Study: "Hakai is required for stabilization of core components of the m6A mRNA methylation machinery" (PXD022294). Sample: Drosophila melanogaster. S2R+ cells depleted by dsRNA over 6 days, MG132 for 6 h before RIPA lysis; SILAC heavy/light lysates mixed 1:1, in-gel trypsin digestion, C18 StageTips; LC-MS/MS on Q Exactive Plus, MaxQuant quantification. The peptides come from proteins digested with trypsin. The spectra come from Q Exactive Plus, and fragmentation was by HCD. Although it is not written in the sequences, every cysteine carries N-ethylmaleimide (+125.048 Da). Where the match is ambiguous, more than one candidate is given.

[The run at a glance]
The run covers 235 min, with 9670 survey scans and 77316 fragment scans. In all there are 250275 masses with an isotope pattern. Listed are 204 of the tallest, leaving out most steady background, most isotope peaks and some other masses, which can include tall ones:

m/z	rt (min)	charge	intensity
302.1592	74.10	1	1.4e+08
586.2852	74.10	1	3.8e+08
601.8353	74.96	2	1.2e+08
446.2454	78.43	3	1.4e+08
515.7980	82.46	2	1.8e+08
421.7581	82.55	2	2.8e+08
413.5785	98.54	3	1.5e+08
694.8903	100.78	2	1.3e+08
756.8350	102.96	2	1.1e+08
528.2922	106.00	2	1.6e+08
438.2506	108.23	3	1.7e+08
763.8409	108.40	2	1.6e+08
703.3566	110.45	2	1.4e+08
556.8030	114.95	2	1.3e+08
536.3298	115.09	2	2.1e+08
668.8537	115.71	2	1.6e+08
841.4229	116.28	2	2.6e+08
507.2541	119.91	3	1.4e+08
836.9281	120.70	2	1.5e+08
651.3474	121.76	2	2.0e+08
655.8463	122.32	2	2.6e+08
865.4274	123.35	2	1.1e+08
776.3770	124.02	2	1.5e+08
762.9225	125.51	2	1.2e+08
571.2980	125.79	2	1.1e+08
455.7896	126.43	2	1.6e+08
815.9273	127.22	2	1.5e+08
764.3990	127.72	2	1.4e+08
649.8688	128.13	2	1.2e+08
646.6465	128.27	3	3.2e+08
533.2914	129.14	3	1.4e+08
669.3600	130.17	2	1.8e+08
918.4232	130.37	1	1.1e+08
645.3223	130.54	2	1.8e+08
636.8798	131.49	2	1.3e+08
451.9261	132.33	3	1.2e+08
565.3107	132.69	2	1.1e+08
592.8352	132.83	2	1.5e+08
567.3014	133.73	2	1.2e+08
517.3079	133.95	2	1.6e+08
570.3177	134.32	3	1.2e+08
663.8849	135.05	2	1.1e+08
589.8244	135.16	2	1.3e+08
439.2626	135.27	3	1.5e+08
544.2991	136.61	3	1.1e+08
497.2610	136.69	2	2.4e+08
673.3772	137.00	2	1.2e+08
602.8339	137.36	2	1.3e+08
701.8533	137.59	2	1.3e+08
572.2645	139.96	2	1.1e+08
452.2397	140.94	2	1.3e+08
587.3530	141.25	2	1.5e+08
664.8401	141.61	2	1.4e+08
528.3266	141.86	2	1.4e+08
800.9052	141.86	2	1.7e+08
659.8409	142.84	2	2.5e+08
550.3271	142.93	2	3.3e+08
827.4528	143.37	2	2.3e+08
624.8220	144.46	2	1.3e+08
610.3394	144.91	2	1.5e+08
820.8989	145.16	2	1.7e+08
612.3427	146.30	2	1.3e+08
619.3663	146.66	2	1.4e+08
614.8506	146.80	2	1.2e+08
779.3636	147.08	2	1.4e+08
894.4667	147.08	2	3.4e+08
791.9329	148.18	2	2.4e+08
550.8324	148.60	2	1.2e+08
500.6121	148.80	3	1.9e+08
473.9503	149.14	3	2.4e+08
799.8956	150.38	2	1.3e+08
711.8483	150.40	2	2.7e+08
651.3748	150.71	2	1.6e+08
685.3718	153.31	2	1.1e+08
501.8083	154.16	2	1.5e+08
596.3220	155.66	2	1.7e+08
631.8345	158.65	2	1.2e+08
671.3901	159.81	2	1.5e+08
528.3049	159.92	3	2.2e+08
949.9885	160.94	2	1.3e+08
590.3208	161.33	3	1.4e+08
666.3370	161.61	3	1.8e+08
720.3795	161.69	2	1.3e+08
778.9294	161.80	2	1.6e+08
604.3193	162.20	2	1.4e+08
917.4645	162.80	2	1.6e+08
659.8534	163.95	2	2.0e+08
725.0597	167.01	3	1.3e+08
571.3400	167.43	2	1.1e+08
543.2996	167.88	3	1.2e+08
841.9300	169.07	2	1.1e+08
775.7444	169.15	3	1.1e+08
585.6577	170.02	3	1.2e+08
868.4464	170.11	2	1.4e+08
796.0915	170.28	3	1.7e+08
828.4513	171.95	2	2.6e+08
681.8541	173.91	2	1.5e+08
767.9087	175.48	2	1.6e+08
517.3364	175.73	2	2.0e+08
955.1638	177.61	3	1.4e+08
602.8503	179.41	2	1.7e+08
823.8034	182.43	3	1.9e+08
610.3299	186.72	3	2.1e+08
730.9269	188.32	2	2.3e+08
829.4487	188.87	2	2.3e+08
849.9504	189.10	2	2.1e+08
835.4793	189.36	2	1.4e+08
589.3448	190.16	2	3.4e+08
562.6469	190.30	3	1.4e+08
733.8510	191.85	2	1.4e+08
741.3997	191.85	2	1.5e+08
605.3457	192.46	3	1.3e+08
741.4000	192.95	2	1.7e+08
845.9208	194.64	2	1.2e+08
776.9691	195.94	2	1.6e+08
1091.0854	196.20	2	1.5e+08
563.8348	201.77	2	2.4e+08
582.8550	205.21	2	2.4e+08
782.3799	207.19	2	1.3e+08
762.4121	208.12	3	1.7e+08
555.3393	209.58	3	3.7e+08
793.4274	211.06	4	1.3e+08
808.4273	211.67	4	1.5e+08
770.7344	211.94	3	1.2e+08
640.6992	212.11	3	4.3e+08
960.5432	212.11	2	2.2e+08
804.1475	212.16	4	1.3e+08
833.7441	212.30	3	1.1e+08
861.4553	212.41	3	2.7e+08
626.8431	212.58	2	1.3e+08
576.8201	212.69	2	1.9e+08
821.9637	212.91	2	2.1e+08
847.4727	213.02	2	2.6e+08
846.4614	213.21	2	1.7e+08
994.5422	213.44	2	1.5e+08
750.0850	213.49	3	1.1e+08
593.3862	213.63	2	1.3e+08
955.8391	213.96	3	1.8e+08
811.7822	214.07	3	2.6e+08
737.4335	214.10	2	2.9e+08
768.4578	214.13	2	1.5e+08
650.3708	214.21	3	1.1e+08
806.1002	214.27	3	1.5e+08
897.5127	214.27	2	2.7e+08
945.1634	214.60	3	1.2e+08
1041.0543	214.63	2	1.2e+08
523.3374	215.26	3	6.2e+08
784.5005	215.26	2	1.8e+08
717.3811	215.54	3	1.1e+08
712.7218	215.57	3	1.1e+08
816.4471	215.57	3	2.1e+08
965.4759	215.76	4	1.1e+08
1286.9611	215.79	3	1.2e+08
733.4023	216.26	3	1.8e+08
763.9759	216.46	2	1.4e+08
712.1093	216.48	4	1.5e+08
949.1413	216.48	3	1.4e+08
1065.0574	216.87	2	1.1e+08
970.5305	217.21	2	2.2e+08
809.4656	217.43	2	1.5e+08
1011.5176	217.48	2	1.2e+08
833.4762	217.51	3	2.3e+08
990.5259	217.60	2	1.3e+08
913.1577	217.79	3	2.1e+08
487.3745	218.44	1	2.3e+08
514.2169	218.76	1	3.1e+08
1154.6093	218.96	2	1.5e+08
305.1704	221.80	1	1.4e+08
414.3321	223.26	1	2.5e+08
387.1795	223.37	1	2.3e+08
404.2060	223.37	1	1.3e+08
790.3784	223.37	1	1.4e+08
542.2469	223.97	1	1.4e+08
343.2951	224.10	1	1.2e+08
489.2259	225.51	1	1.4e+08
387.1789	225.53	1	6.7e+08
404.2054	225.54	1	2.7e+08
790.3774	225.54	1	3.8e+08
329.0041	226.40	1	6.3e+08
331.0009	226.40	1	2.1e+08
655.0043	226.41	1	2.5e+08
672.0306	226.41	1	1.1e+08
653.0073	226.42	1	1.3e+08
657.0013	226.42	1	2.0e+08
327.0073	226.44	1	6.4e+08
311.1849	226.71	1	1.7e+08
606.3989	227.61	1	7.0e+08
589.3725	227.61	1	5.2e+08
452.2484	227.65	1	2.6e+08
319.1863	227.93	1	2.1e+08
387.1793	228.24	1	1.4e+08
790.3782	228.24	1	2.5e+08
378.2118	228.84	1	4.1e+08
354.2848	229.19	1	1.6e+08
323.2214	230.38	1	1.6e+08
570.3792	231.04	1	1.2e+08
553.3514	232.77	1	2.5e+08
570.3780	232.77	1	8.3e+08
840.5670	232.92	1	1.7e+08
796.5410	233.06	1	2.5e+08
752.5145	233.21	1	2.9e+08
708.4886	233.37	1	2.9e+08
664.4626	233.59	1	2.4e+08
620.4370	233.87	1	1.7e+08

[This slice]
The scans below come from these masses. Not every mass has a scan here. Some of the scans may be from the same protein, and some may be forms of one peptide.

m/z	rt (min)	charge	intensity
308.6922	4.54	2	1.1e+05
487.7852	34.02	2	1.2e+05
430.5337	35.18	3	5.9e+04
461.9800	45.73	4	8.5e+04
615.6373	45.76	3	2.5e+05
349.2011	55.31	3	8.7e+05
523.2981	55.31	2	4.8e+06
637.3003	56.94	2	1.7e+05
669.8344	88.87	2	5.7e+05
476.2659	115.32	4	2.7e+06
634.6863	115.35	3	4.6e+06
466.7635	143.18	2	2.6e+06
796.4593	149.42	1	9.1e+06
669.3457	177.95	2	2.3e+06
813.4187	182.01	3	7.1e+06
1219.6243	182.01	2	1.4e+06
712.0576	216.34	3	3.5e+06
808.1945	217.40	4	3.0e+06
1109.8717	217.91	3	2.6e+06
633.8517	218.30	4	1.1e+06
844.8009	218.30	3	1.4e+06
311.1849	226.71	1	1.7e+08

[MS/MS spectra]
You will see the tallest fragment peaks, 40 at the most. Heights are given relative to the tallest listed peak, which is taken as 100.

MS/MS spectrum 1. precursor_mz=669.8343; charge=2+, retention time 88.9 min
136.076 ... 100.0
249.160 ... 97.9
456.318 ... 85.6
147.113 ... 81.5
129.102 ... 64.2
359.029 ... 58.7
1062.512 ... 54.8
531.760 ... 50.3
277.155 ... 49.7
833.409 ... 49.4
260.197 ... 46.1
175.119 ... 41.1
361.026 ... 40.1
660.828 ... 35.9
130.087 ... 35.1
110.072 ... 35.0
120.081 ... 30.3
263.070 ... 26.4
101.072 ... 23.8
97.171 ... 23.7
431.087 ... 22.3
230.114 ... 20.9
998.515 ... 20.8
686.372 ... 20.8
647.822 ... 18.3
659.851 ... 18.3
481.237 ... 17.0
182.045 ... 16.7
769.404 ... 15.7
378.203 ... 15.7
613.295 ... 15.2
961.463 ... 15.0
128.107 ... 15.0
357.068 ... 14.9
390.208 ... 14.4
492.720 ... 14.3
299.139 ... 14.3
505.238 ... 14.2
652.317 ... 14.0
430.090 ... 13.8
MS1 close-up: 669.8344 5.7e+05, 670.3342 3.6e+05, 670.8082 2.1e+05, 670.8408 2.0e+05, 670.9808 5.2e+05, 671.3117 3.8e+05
Proposed sequence: LYTQM(+15.99)DDPVIK, 0.99
Peaks accounted for:
imm(Q): 101.072
y1-H2O: 129.102
y1-NH3: 130.087
imm(Y): 136.076
y1: 147.113
int TQ: 230.114
a2: 249.160
y2: 260.197
int M(+15.99)D: 263.070
b2: 277.155
b3: 378.203
y4: 456.318
y8(2+): 481.237
y9(2+): 531.760
y10(2+): 613.295
p-H2O(2+): 660.828
y6: 686.372
y7-CH4SO: 769.404
y7: 833.409
y8: 961.463
y9-CH4SO: 998.515
y9: 1062.512

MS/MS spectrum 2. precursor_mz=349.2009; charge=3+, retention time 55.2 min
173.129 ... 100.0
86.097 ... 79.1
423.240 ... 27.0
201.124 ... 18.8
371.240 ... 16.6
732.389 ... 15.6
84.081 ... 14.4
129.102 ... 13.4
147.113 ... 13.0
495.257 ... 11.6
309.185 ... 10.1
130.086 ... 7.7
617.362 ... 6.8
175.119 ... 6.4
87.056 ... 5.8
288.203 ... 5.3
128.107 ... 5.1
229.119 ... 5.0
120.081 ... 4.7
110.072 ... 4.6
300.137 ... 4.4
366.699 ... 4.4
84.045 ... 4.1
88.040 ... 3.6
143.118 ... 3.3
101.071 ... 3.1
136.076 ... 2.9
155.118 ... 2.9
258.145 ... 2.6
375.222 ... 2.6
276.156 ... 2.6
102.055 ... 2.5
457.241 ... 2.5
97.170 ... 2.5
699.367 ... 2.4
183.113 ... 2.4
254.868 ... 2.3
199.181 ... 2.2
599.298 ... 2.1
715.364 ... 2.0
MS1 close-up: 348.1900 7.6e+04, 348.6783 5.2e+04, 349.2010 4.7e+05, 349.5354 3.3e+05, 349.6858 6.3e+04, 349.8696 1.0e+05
Proposed sequence: SILDNKVEK, 0.99
Peaks accounted for:
imm(E-H2O): 84.045
imm(K-NH3): 84.081
imm(L/I): 86.097
imm(N): 87.056
imm(D): 88.040
imm(E): 102.055
y1-H2O: 129.102
y1-NH3: 130.086
y1: 147.113
a2: 173.129
b2-H2O: 183.113
b2: 201.124
int LD: 229.119
y2-H2O: 258.145
y2: 276.156
y5(2+): 309.185
y6(2+): 366.699
y3: 375.222
y7(2+): 423.240
int DNKV: 457.241
y5: 617.362
y6-NH3: 715.364
y6: 732.389

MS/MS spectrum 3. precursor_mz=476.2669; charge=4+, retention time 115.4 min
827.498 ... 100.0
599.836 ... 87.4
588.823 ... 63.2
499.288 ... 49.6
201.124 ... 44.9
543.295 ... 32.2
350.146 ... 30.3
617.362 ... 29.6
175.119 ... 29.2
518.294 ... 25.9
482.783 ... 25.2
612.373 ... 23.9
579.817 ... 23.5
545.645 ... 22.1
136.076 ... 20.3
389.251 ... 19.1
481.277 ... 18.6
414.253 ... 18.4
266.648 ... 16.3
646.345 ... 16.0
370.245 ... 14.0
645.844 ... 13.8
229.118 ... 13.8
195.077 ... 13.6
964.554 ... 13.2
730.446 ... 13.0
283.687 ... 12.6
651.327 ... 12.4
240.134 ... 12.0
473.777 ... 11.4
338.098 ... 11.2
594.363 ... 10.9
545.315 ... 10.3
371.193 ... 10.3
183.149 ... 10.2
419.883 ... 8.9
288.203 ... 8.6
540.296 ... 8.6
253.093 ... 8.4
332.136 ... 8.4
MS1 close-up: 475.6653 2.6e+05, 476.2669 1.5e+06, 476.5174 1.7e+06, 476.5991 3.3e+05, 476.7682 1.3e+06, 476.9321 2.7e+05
Proposed sequence: KQLEINPDHPIVETLR, 0.99
Peaks accounted for:
y1: 175.119
int VE-CO: 201.124
int VE: 229.118
b2-NH3: 240.134
int DH: 253.093
y2: 288.203
int PDH: 350.146
b3: 370.245
int QLE: 371.193
y3: 389.251
y7(2+): 414.253
y8-H2O(2+): 473.777
b4-H2O: 481.277
y8(2+): 482.783
b4: 499.288
y4: 518.294
y9(2+): 540.296
y10-H2O(2+): 579.817
y10(2+): 588.823
b5-H2O: 594.363
b5: 612.373
y5: 617.362
y11(2+): 645.844
y11(2+)+i: 646.345
y6: 730.446
y7: 827.498
y8: 964.554

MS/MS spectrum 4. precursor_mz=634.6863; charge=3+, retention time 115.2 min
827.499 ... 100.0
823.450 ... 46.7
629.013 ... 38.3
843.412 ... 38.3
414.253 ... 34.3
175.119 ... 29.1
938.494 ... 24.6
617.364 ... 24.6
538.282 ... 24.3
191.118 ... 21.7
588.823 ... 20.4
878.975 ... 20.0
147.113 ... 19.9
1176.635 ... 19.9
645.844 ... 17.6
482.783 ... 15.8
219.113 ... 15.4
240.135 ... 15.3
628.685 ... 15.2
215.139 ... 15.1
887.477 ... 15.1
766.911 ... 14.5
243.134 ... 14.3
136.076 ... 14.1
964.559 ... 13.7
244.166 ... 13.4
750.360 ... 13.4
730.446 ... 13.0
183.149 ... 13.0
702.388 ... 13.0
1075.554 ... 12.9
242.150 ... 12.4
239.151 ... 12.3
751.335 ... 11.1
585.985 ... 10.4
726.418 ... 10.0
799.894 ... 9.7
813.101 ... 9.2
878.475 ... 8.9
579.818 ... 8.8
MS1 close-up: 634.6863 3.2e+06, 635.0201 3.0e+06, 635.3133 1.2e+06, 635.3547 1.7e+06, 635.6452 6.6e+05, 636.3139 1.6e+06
Same neutral mass as scan 3, in a different charge state and at about the same time. The peaks in common include that scan's y5, y6, y7, y7(2+), y8, y8(2+), y10(2+) and y11(2+).
Proposed sequence: KQLEINPDHPIVETLR, 0.99
Peaks accounted for:
y1: 175.119
int TL: 215.139
b2-H2O: 239.151
b2-NH3: 240.135
int QL: 242.150
int LE: 243.134
y7(2+): 414.253
y8(2+): 482.783
b9(2+): 538.282
y10-H2O(2+): 579.818
y10(2+): 588.823
y5: 617.364
p-H2O(3+): 628.685
p-NH3(3+): 629.013
y11(2+): 645.844
y12(2+): 702.388
b6: 726.418
y6: 730.446
y13(2+): 766.911
y14(2+): 823.450
y7: 827.499
y15-H2O(2+): 878.475
y15-NH3(2+): 878.975
y15(2+): 887.477
b8: 938.494
y8: 964.559
b9: 1075.554
y10: 1176.635

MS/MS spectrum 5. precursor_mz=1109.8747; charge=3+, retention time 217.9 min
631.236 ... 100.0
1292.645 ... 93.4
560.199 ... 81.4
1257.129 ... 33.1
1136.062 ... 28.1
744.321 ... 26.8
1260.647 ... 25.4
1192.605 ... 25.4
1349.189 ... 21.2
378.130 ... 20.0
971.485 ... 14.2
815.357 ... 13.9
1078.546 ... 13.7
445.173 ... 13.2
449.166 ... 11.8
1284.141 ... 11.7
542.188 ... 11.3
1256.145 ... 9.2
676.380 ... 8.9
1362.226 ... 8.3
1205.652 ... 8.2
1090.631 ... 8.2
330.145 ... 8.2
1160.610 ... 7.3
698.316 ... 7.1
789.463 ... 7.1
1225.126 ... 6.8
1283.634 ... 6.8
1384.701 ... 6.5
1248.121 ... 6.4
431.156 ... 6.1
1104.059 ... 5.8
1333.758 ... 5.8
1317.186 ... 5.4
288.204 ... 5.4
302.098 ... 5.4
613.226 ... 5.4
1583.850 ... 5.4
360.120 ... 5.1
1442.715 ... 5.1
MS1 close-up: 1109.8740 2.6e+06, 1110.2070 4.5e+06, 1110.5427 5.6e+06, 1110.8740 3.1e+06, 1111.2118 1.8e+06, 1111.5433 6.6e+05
Proposed sequence: (-17.03)-QAFDDAIAELDTLNEDSYKDSTLIM(+15.99)QLLR, 0.99
Peaks accounted for:
y2: 288.204
int DDA: 302.098
b3: 330.145
int FDD: 378.130
b4: 445.173
int AFDD: 449.166
b5-H2O: 542.188
b5: 560.199
b6-H2O: 613.226
b6: 631.236
y5: 676.380
b7: 744.321
y6: 789.463
b8: 815.357
y16(2+): 971.485
y18(2+): 1078.546
y9: 1090.631
y19-CH4SO(2+): 1104.059
y19(2+): 1136.062
y20-CH4SO(2+): 1160.610
y20(2+): 1192.605
y10: 1205.652
y21-CH4SO(2+): 1225.126
y21-H2O(2+): 1248.121
y21(2+): 1257.129
y22-CH4SO(2+): 1260.647
y22-H2O(2+): 1283.634
y22-NH3(2+): 1284.141
y22(2+): 1292.645
y23-CH4SO(2+): 1317.186
y11: 1333.758
y23(2+): 1349.189
y24(2+): 1384.701
y13: 1583.850

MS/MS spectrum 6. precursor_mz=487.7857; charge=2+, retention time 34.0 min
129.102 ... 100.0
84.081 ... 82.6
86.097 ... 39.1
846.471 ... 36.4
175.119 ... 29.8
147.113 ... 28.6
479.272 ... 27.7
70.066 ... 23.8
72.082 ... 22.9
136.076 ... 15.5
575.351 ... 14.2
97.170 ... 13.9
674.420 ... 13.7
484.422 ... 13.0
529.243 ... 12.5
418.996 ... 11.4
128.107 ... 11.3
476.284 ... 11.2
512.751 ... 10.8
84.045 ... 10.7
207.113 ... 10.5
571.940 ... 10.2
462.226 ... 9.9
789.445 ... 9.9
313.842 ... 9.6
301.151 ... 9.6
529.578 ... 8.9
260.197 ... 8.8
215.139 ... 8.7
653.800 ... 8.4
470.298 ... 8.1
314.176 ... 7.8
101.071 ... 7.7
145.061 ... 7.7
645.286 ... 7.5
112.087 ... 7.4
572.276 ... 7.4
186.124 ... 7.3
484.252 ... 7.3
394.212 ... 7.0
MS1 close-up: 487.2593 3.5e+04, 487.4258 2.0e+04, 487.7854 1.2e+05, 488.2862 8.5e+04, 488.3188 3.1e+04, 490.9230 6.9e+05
Proposed sequence: KGDVVISTR, 0.99
Peaks accounted for:
imm(V): 72.082
imm(K-NH3): 84.081
imm(L/I): 86.097
imm(R-NH3): 112.087
y1: 175.119
b2: 186.124
b3: 301.151
y4: 476.284
p-NH3(2+): 479.272
y5: 575.351
y6: 674.420
y7: 789.445
y8: 846.471

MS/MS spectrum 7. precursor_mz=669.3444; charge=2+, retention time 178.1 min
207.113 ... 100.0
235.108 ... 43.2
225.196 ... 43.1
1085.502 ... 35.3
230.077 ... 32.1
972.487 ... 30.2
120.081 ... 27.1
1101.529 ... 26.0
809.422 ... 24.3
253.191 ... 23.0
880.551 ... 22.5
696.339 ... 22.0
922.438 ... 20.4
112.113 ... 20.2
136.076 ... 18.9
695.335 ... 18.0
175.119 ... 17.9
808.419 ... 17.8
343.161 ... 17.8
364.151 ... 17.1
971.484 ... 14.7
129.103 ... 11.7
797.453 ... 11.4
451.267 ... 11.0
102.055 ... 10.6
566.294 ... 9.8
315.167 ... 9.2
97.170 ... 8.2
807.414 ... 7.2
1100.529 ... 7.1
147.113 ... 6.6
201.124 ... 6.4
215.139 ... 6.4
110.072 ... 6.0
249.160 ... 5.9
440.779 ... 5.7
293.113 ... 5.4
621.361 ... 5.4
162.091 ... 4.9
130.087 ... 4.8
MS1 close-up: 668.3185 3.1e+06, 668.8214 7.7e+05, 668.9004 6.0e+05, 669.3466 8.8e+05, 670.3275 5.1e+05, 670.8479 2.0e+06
Proposed sequence: not identified

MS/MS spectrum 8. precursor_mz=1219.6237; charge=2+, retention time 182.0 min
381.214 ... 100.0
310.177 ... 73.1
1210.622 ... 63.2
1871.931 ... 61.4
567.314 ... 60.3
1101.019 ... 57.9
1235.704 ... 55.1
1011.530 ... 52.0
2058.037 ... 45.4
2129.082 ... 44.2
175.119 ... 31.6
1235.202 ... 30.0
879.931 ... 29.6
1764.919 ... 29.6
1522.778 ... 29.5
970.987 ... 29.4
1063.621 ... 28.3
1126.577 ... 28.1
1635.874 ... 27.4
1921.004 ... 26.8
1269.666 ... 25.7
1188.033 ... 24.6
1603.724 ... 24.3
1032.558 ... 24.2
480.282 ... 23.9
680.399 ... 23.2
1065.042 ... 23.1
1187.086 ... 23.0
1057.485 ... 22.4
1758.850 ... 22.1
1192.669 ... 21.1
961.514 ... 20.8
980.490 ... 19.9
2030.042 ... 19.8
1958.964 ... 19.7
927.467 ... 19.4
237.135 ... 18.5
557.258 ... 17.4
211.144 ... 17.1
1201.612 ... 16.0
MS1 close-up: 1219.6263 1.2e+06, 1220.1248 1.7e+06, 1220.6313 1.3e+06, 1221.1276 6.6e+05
Proposed sequence: SVTETGVELSNEERNLLSVAYK, 0.99
Peaks accounted for:
y2: 310.177
y3: 381.214
y4: 480.282
b6-H2O: 557.258
y5: 567.314
y6: 680.399
b16(2+): 879.931
b17-H2O(2+): 927.467
b18-H2O(2+): 970.987
y18(2+): 1011.530
y9: 1063.621
b20(2+): 1065.042
y20(2+): 1126.577
y10: 1192.669
p-H2O(2+): 1210.622
y13: 1522.778
y14: 1635.874
b16: 1758.850
y15: 1764.919
b17: 1871.931
y17: 1921.004
b18: 1958.964
a19: 2030.042
b19: 2058.037
b20: 2129.082

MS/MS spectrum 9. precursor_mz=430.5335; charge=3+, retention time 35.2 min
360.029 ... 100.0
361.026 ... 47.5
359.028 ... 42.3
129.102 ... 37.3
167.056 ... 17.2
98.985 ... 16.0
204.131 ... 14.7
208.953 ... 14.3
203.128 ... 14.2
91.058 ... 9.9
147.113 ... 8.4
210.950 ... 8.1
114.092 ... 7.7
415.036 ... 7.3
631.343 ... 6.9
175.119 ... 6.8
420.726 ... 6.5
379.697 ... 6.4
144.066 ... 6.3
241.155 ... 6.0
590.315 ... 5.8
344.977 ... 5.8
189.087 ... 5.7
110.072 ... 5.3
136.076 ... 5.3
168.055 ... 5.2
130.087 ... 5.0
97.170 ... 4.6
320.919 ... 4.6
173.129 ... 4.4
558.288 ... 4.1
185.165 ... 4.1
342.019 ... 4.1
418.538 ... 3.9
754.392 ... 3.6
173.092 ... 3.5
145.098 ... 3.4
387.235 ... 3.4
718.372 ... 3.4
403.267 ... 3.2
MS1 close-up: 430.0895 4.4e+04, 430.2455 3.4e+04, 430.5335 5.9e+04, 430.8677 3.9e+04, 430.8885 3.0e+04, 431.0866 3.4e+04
Proposed sequence: DTATM(+15.99)GYMAGKK, 0.80; DTATMGYM(+15.99)AGKK, 0.10
The fragments leave the site open.
Peaks accounted for under the best match:
y1-H2O: 129.102
y1-NH3: 130.087
imm(Y): 136.076
y1: 147.113
a2: 189.087
y4: 403.267
y7: 754.392

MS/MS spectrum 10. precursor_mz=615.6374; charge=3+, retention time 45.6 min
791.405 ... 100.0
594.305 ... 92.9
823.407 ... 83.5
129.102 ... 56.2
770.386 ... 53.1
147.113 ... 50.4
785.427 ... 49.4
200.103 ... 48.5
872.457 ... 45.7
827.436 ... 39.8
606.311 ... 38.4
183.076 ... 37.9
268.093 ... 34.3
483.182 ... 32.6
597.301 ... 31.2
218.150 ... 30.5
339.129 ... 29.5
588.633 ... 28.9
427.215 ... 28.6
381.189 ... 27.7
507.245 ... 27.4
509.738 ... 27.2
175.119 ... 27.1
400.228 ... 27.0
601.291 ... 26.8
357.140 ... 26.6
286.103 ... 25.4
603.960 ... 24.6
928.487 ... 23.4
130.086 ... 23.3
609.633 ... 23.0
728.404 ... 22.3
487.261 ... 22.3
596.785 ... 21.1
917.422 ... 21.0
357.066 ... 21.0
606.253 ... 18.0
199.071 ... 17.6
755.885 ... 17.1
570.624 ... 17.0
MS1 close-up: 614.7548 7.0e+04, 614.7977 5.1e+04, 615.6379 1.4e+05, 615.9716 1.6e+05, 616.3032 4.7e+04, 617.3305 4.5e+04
Proposed sequence: AQALRDTATM(+15.99)GYM(+15.99)AGKK, 0.90
Peaks accounted for:
y1-H2O: 129.102
y1-NH3: 130.086
y1: 147.113
b2-NH3: 183.076
b2: 200.103
y9(2+): 509.738
p-CH4SO(3+): 594.305
p-H2O(3+): 609.633
y7: 770.386
y15-CH4SO(2+): 791.405
y15(2+): 823.407
b8: 827.436
y8: 917.422
b9: 928.487

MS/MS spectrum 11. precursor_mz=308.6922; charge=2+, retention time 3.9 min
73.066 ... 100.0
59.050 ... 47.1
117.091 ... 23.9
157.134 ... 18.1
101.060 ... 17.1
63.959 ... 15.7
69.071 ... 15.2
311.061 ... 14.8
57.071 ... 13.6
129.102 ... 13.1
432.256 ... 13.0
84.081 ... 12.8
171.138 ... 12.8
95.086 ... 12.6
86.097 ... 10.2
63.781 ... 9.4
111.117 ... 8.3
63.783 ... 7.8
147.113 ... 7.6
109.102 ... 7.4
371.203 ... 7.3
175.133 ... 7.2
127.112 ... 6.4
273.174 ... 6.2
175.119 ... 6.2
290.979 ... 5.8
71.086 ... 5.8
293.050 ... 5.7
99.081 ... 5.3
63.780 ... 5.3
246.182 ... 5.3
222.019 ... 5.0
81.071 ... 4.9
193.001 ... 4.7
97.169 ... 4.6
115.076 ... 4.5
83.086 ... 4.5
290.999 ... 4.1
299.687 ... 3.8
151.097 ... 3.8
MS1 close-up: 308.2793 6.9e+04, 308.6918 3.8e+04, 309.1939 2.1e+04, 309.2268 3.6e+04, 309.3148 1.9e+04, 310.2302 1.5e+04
Proposed sequence: none found

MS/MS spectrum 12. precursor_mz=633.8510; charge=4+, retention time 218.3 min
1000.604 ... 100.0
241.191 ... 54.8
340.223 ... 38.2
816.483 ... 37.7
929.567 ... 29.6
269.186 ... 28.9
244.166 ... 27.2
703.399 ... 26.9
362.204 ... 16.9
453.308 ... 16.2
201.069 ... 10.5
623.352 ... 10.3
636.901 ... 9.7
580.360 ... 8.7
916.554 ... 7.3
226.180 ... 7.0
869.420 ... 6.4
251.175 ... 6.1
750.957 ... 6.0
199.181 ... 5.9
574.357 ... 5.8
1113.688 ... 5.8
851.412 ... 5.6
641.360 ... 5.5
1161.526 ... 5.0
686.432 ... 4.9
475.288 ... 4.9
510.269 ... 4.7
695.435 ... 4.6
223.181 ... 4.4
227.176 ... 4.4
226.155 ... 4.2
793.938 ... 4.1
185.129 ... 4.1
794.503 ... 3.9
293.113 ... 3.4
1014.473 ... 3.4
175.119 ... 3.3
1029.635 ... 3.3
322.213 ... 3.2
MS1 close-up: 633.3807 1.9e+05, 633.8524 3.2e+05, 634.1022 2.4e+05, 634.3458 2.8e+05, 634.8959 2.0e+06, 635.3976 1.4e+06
Proposed sequence: ELREICYEVLGLLDKYLIPK, 0.90
Peaks accounted for:
y2-H2O: 226.155
y2: 244.166
y3-NH3: 340.223
y4-NH3: 453.308
b4-H2O: 510.269
y10(2+): 580.360
b5-H2O: 623.352
y11(2+): 636.901
b5: 641.360
y12(2+): 686.432
y13(2+): 750.957
b6-H2O: 851.412
b6: 869.420
b7-H2O: 1014.473
b8: 1161.526

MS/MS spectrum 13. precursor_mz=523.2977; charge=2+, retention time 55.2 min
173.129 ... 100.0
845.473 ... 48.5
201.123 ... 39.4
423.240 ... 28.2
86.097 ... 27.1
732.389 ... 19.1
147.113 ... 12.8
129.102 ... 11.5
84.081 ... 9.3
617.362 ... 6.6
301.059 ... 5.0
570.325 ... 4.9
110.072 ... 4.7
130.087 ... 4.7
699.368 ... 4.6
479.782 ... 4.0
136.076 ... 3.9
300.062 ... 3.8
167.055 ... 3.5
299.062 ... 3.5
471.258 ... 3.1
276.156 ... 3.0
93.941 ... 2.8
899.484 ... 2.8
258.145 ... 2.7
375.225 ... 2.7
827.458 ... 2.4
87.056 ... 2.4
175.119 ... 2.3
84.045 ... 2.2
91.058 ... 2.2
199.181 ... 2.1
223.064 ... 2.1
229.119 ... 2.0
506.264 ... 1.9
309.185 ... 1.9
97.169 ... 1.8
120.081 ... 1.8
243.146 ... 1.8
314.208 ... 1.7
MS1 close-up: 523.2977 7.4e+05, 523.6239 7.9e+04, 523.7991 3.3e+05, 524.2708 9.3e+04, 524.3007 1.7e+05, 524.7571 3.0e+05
The same neutral mass as scan 2, at another charge and at about the same time. The peaks in common include scan 2's b2, y1, y2, y3, y5, y5(2+), y6 and y7(2+).
Proposed sequence: SILDNKVEK, 0.99
Peaks accounted for:
imm(E-H2O): 84.045
imm(K-NH3): 84.081
imm(L/I): 86.097
imm(N): 87.056
y1-H2O: 129.102
y1-NH3: 130.087
y1: 147.113
a2: 173.129
b2: 201.123
int LD: 229.119
int NK: 243.146
y2-H2O: 258.145
y2: 276.156
y5(2+): 309.185
b3: 314.208
y3: 375.225
y7(2+): 423.240
int LDNK: 471.258
y8(2+): 479.782
y5: 617.362
y6: 732.389
y7-H2O: 827.458
y7: 845.473
b8: 899.484

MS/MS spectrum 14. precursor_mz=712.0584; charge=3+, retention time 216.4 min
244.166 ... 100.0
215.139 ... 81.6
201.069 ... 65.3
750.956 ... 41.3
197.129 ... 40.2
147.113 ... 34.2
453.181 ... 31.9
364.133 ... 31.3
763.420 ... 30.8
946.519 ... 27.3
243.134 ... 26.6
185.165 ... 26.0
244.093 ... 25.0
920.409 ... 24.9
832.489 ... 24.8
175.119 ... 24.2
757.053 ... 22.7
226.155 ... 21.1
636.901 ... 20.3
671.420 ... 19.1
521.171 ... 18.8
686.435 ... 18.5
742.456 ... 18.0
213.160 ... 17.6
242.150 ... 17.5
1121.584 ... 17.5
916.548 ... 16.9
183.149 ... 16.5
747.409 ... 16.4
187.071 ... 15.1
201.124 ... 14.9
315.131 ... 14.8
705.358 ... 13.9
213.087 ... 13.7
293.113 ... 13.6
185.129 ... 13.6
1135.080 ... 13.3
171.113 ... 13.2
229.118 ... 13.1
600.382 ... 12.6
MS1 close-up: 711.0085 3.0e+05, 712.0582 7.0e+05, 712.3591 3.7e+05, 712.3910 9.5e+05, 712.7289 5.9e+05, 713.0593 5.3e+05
Compared with scan 12, this peptide measures about 398.22 Da lighter. Shared peaks include scan 12's y2, y11(2+), y12(2+) and y13(2+). Shifted by that mass: that scan's b5 to 243.134 (b2 here).
Proposed sequence: EICYEVLGLLDKYLIPK, 0.90
Peaks accounted for:
y1: 147.113
int LG: 171.113
int VL-CO: 185.165
int EV-CO: 201.124
int VL: 213.160
a2: 215.139
y2-H2O: 226.155
int EV: 229.118
b2: 243.134
y2: 244.166
int YE: 293.113
b3-H2O: 453.181
int CYE: 521.171
y11(2+): 636.901
y12(2+): 686.435
y13(2+): 750.956
y14(2+): 832.489
y15(2+): 946.519

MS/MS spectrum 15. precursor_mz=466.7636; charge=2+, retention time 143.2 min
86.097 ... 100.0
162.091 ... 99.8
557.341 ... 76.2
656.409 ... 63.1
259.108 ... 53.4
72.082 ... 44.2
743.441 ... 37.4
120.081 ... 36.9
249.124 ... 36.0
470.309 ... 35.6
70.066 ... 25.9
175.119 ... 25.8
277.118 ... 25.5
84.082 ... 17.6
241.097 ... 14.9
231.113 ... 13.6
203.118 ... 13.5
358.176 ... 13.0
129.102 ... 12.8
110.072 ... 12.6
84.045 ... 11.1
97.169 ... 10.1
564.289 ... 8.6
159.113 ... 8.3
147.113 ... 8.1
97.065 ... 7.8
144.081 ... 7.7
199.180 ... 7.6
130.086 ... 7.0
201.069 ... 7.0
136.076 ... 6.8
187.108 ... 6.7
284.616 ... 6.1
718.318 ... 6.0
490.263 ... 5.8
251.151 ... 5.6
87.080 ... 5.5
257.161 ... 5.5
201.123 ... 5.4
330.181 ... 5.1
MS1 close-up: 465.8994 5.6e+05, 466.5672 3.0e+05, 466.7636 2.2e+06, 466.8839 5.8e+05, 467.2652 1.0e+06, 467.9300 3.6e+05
Proposed sequence: FEVVVSPR, 0.30; something unlisted, 0.70
Peaks accounted for:
imm(P): 70.066
imm(V): 72.082
imm(E-H2O): 84.045
imm(F): 120.081
int VS-CO: 159.113
y1: 175.119
int VS: 187.108
a2: 249.124
b2-H2O: 259.108
b2: 277.118
b3-H2O: 358.176
y5: 557.341
y6: 656.409

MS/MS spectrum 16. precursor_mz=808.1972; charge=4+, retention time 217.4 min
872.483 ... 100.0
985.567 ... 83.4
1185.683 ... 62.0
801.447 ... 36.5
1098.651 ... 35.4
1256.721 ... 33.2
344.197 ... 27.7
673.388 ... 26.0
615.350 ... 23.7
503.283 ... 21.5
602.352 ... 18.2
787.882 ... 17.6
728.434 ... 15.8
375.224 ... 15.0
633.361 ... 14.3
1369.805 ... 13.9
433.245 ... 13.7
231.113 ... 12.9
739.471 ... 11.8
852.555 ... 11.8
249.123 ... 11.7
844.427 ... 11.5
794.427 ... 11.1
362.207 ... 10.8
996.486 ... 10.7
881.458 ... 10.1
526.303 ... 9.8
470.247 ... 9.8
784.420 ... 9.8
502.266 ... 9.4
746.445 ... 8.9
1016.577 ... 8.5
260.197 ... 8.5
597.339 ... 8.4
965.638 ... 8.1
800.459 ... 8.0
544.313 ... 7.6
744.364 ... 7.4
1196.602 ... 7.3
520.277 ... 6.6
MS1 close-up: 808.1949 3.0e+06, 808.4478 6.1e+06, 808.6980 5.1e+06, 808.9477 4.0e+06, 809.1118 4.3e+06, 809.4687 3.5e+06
Proposed sequence: AVKDLVILLFETSLLSSGFSLDSPQVHASR, 0.90
Peaks accounted for:
y4: 470.247
b7: 739.471
y14(2+): 744.364
y15(2+): 787.882
y7: 794.427
y16(2+): 844.427
b8: 852.555
y8: 881.458
b9: 965.638
y9: 996.486
y11: 1196.602

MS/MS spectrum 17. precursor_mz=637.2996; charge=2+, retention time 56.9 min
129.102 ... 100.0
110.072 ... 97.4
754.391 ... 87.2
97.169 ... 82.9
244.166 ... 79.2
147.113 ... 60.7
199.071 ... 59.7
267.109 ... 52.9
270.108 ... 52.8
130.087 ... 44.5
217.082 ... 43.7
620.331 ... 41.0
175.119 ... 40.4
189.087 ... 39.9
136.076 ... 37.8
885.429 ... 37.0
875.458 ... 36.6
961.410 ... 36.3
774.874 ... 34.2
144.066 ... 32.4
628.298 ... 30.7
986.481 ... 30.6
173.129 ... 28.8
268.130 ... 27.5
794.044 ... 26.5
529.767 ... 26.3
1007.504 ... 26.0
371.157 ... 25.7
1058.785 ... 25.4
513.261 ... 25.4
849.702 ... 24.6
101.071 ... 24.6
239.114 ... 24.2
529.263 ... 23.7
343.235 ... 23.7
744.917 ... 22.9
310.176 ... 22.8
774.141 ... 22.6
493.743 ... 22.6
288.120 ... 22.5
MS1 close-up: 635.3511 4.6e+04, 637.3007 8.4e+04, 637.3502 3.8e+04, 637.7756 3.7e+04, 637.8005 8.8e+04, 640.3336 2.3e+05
Proposed sequence: DTATMGYMAGKK, 0.90
Peaks accounted for:
y1-H2O: 129.102
y1-NH3: 130.087
imm(Y): 136.076
y1: 147.113
a2: 189.087
b2-H2O: 199.071
b2: 217.082
b3-H2O: 270.108
b3: 288.120
b4-H2O: 371.157
y9(2+): 493.743
y10(2+): 529.263
y10(2+)+i: 529.767
p-H2O(2+): 628.298
y7: 754.391
y8: 885.429
y9: 986.481

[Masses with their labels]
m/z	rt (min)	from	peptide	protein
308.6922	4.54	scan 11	unknown	-
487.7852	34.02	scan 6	KGDVVISTR	Tsp
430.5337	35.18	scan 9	DTATM(+15.99)GYMAGKK (site uncertain)	Hsp83
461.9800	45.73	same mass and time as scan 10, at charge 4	AQALRDTATM(+15.99)GYM(+15.99)AGKK	Hsp83
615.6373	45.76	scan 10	AQALRDTATM(+15.99)GYM(+15.99)AGKK	Hsp83
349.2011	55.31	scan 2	SILDNKVEK	Hsp83
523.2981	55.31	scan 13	SILDNKVEK	Hsp83
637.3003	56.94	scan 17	DTATMGYMAGKK	Hsp83
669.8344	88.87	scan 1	LYTQM(+15.99)DDPVIK	Tsp
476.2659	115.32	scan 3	KQLEINPDHPIVETLR	Hsp83
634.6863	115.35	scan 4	KQLEINPDHPIVETLR	Hsp83
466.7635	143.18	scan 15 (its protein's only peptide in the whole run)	FEVVVSPR (only a guess)	Cyp28c1, if the peptide is right (rests on one peptide)
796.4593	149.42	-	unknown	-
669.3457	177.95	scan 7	unknown	-
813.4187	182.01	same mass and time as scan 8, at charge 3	SVTETGVELSNEERNLLSVAYK	14-3-3zeta
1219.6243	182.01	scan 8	SVTETGVELSNEERNLLSVAYK	14-3-3zeta
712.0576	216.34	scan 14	EICYEVLGLLDKYLIPK	14-3-3zeta
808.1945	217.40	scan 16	AVKDLVILLFETSLLSSGFSLDSPQVHASR	Hsp83
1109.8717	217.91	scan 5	(-17.03)-QAFDDAIAELDTLNEDSYKDSTLIM(+15.99)QLLR	14-3-3zeta
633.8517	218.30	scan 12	ELREICYEVLGLLDKYLIPK	14-3-3zeta
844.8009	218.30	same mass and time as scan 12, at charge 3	ELREICYEVLGLLDKYLIPK	14-3-3zeta
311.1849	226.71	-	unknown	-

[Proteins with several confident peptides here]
- Scans 1 and 6: 2 peptides of Putative thrombospondin (Tsp, Q968S4). These scans cover residues 40-48 and 145-155 of its 1060 residues.
- Scans 2, 3, 4, 9, 10, 13, 16 and 17: 5 peptides of Heat shock protein 83 (Hsp83, P02828). These scans cover residues 562-570, 601-632 and 643-672 of its 717 residues.
- Scans 5, 8, 12 and 14: 4 peptides of 14-3-3 protein zeta (14-3-3zeta, P29310). These scans cover residues 31-52, 92-111 and 197-225 of its 248 residues.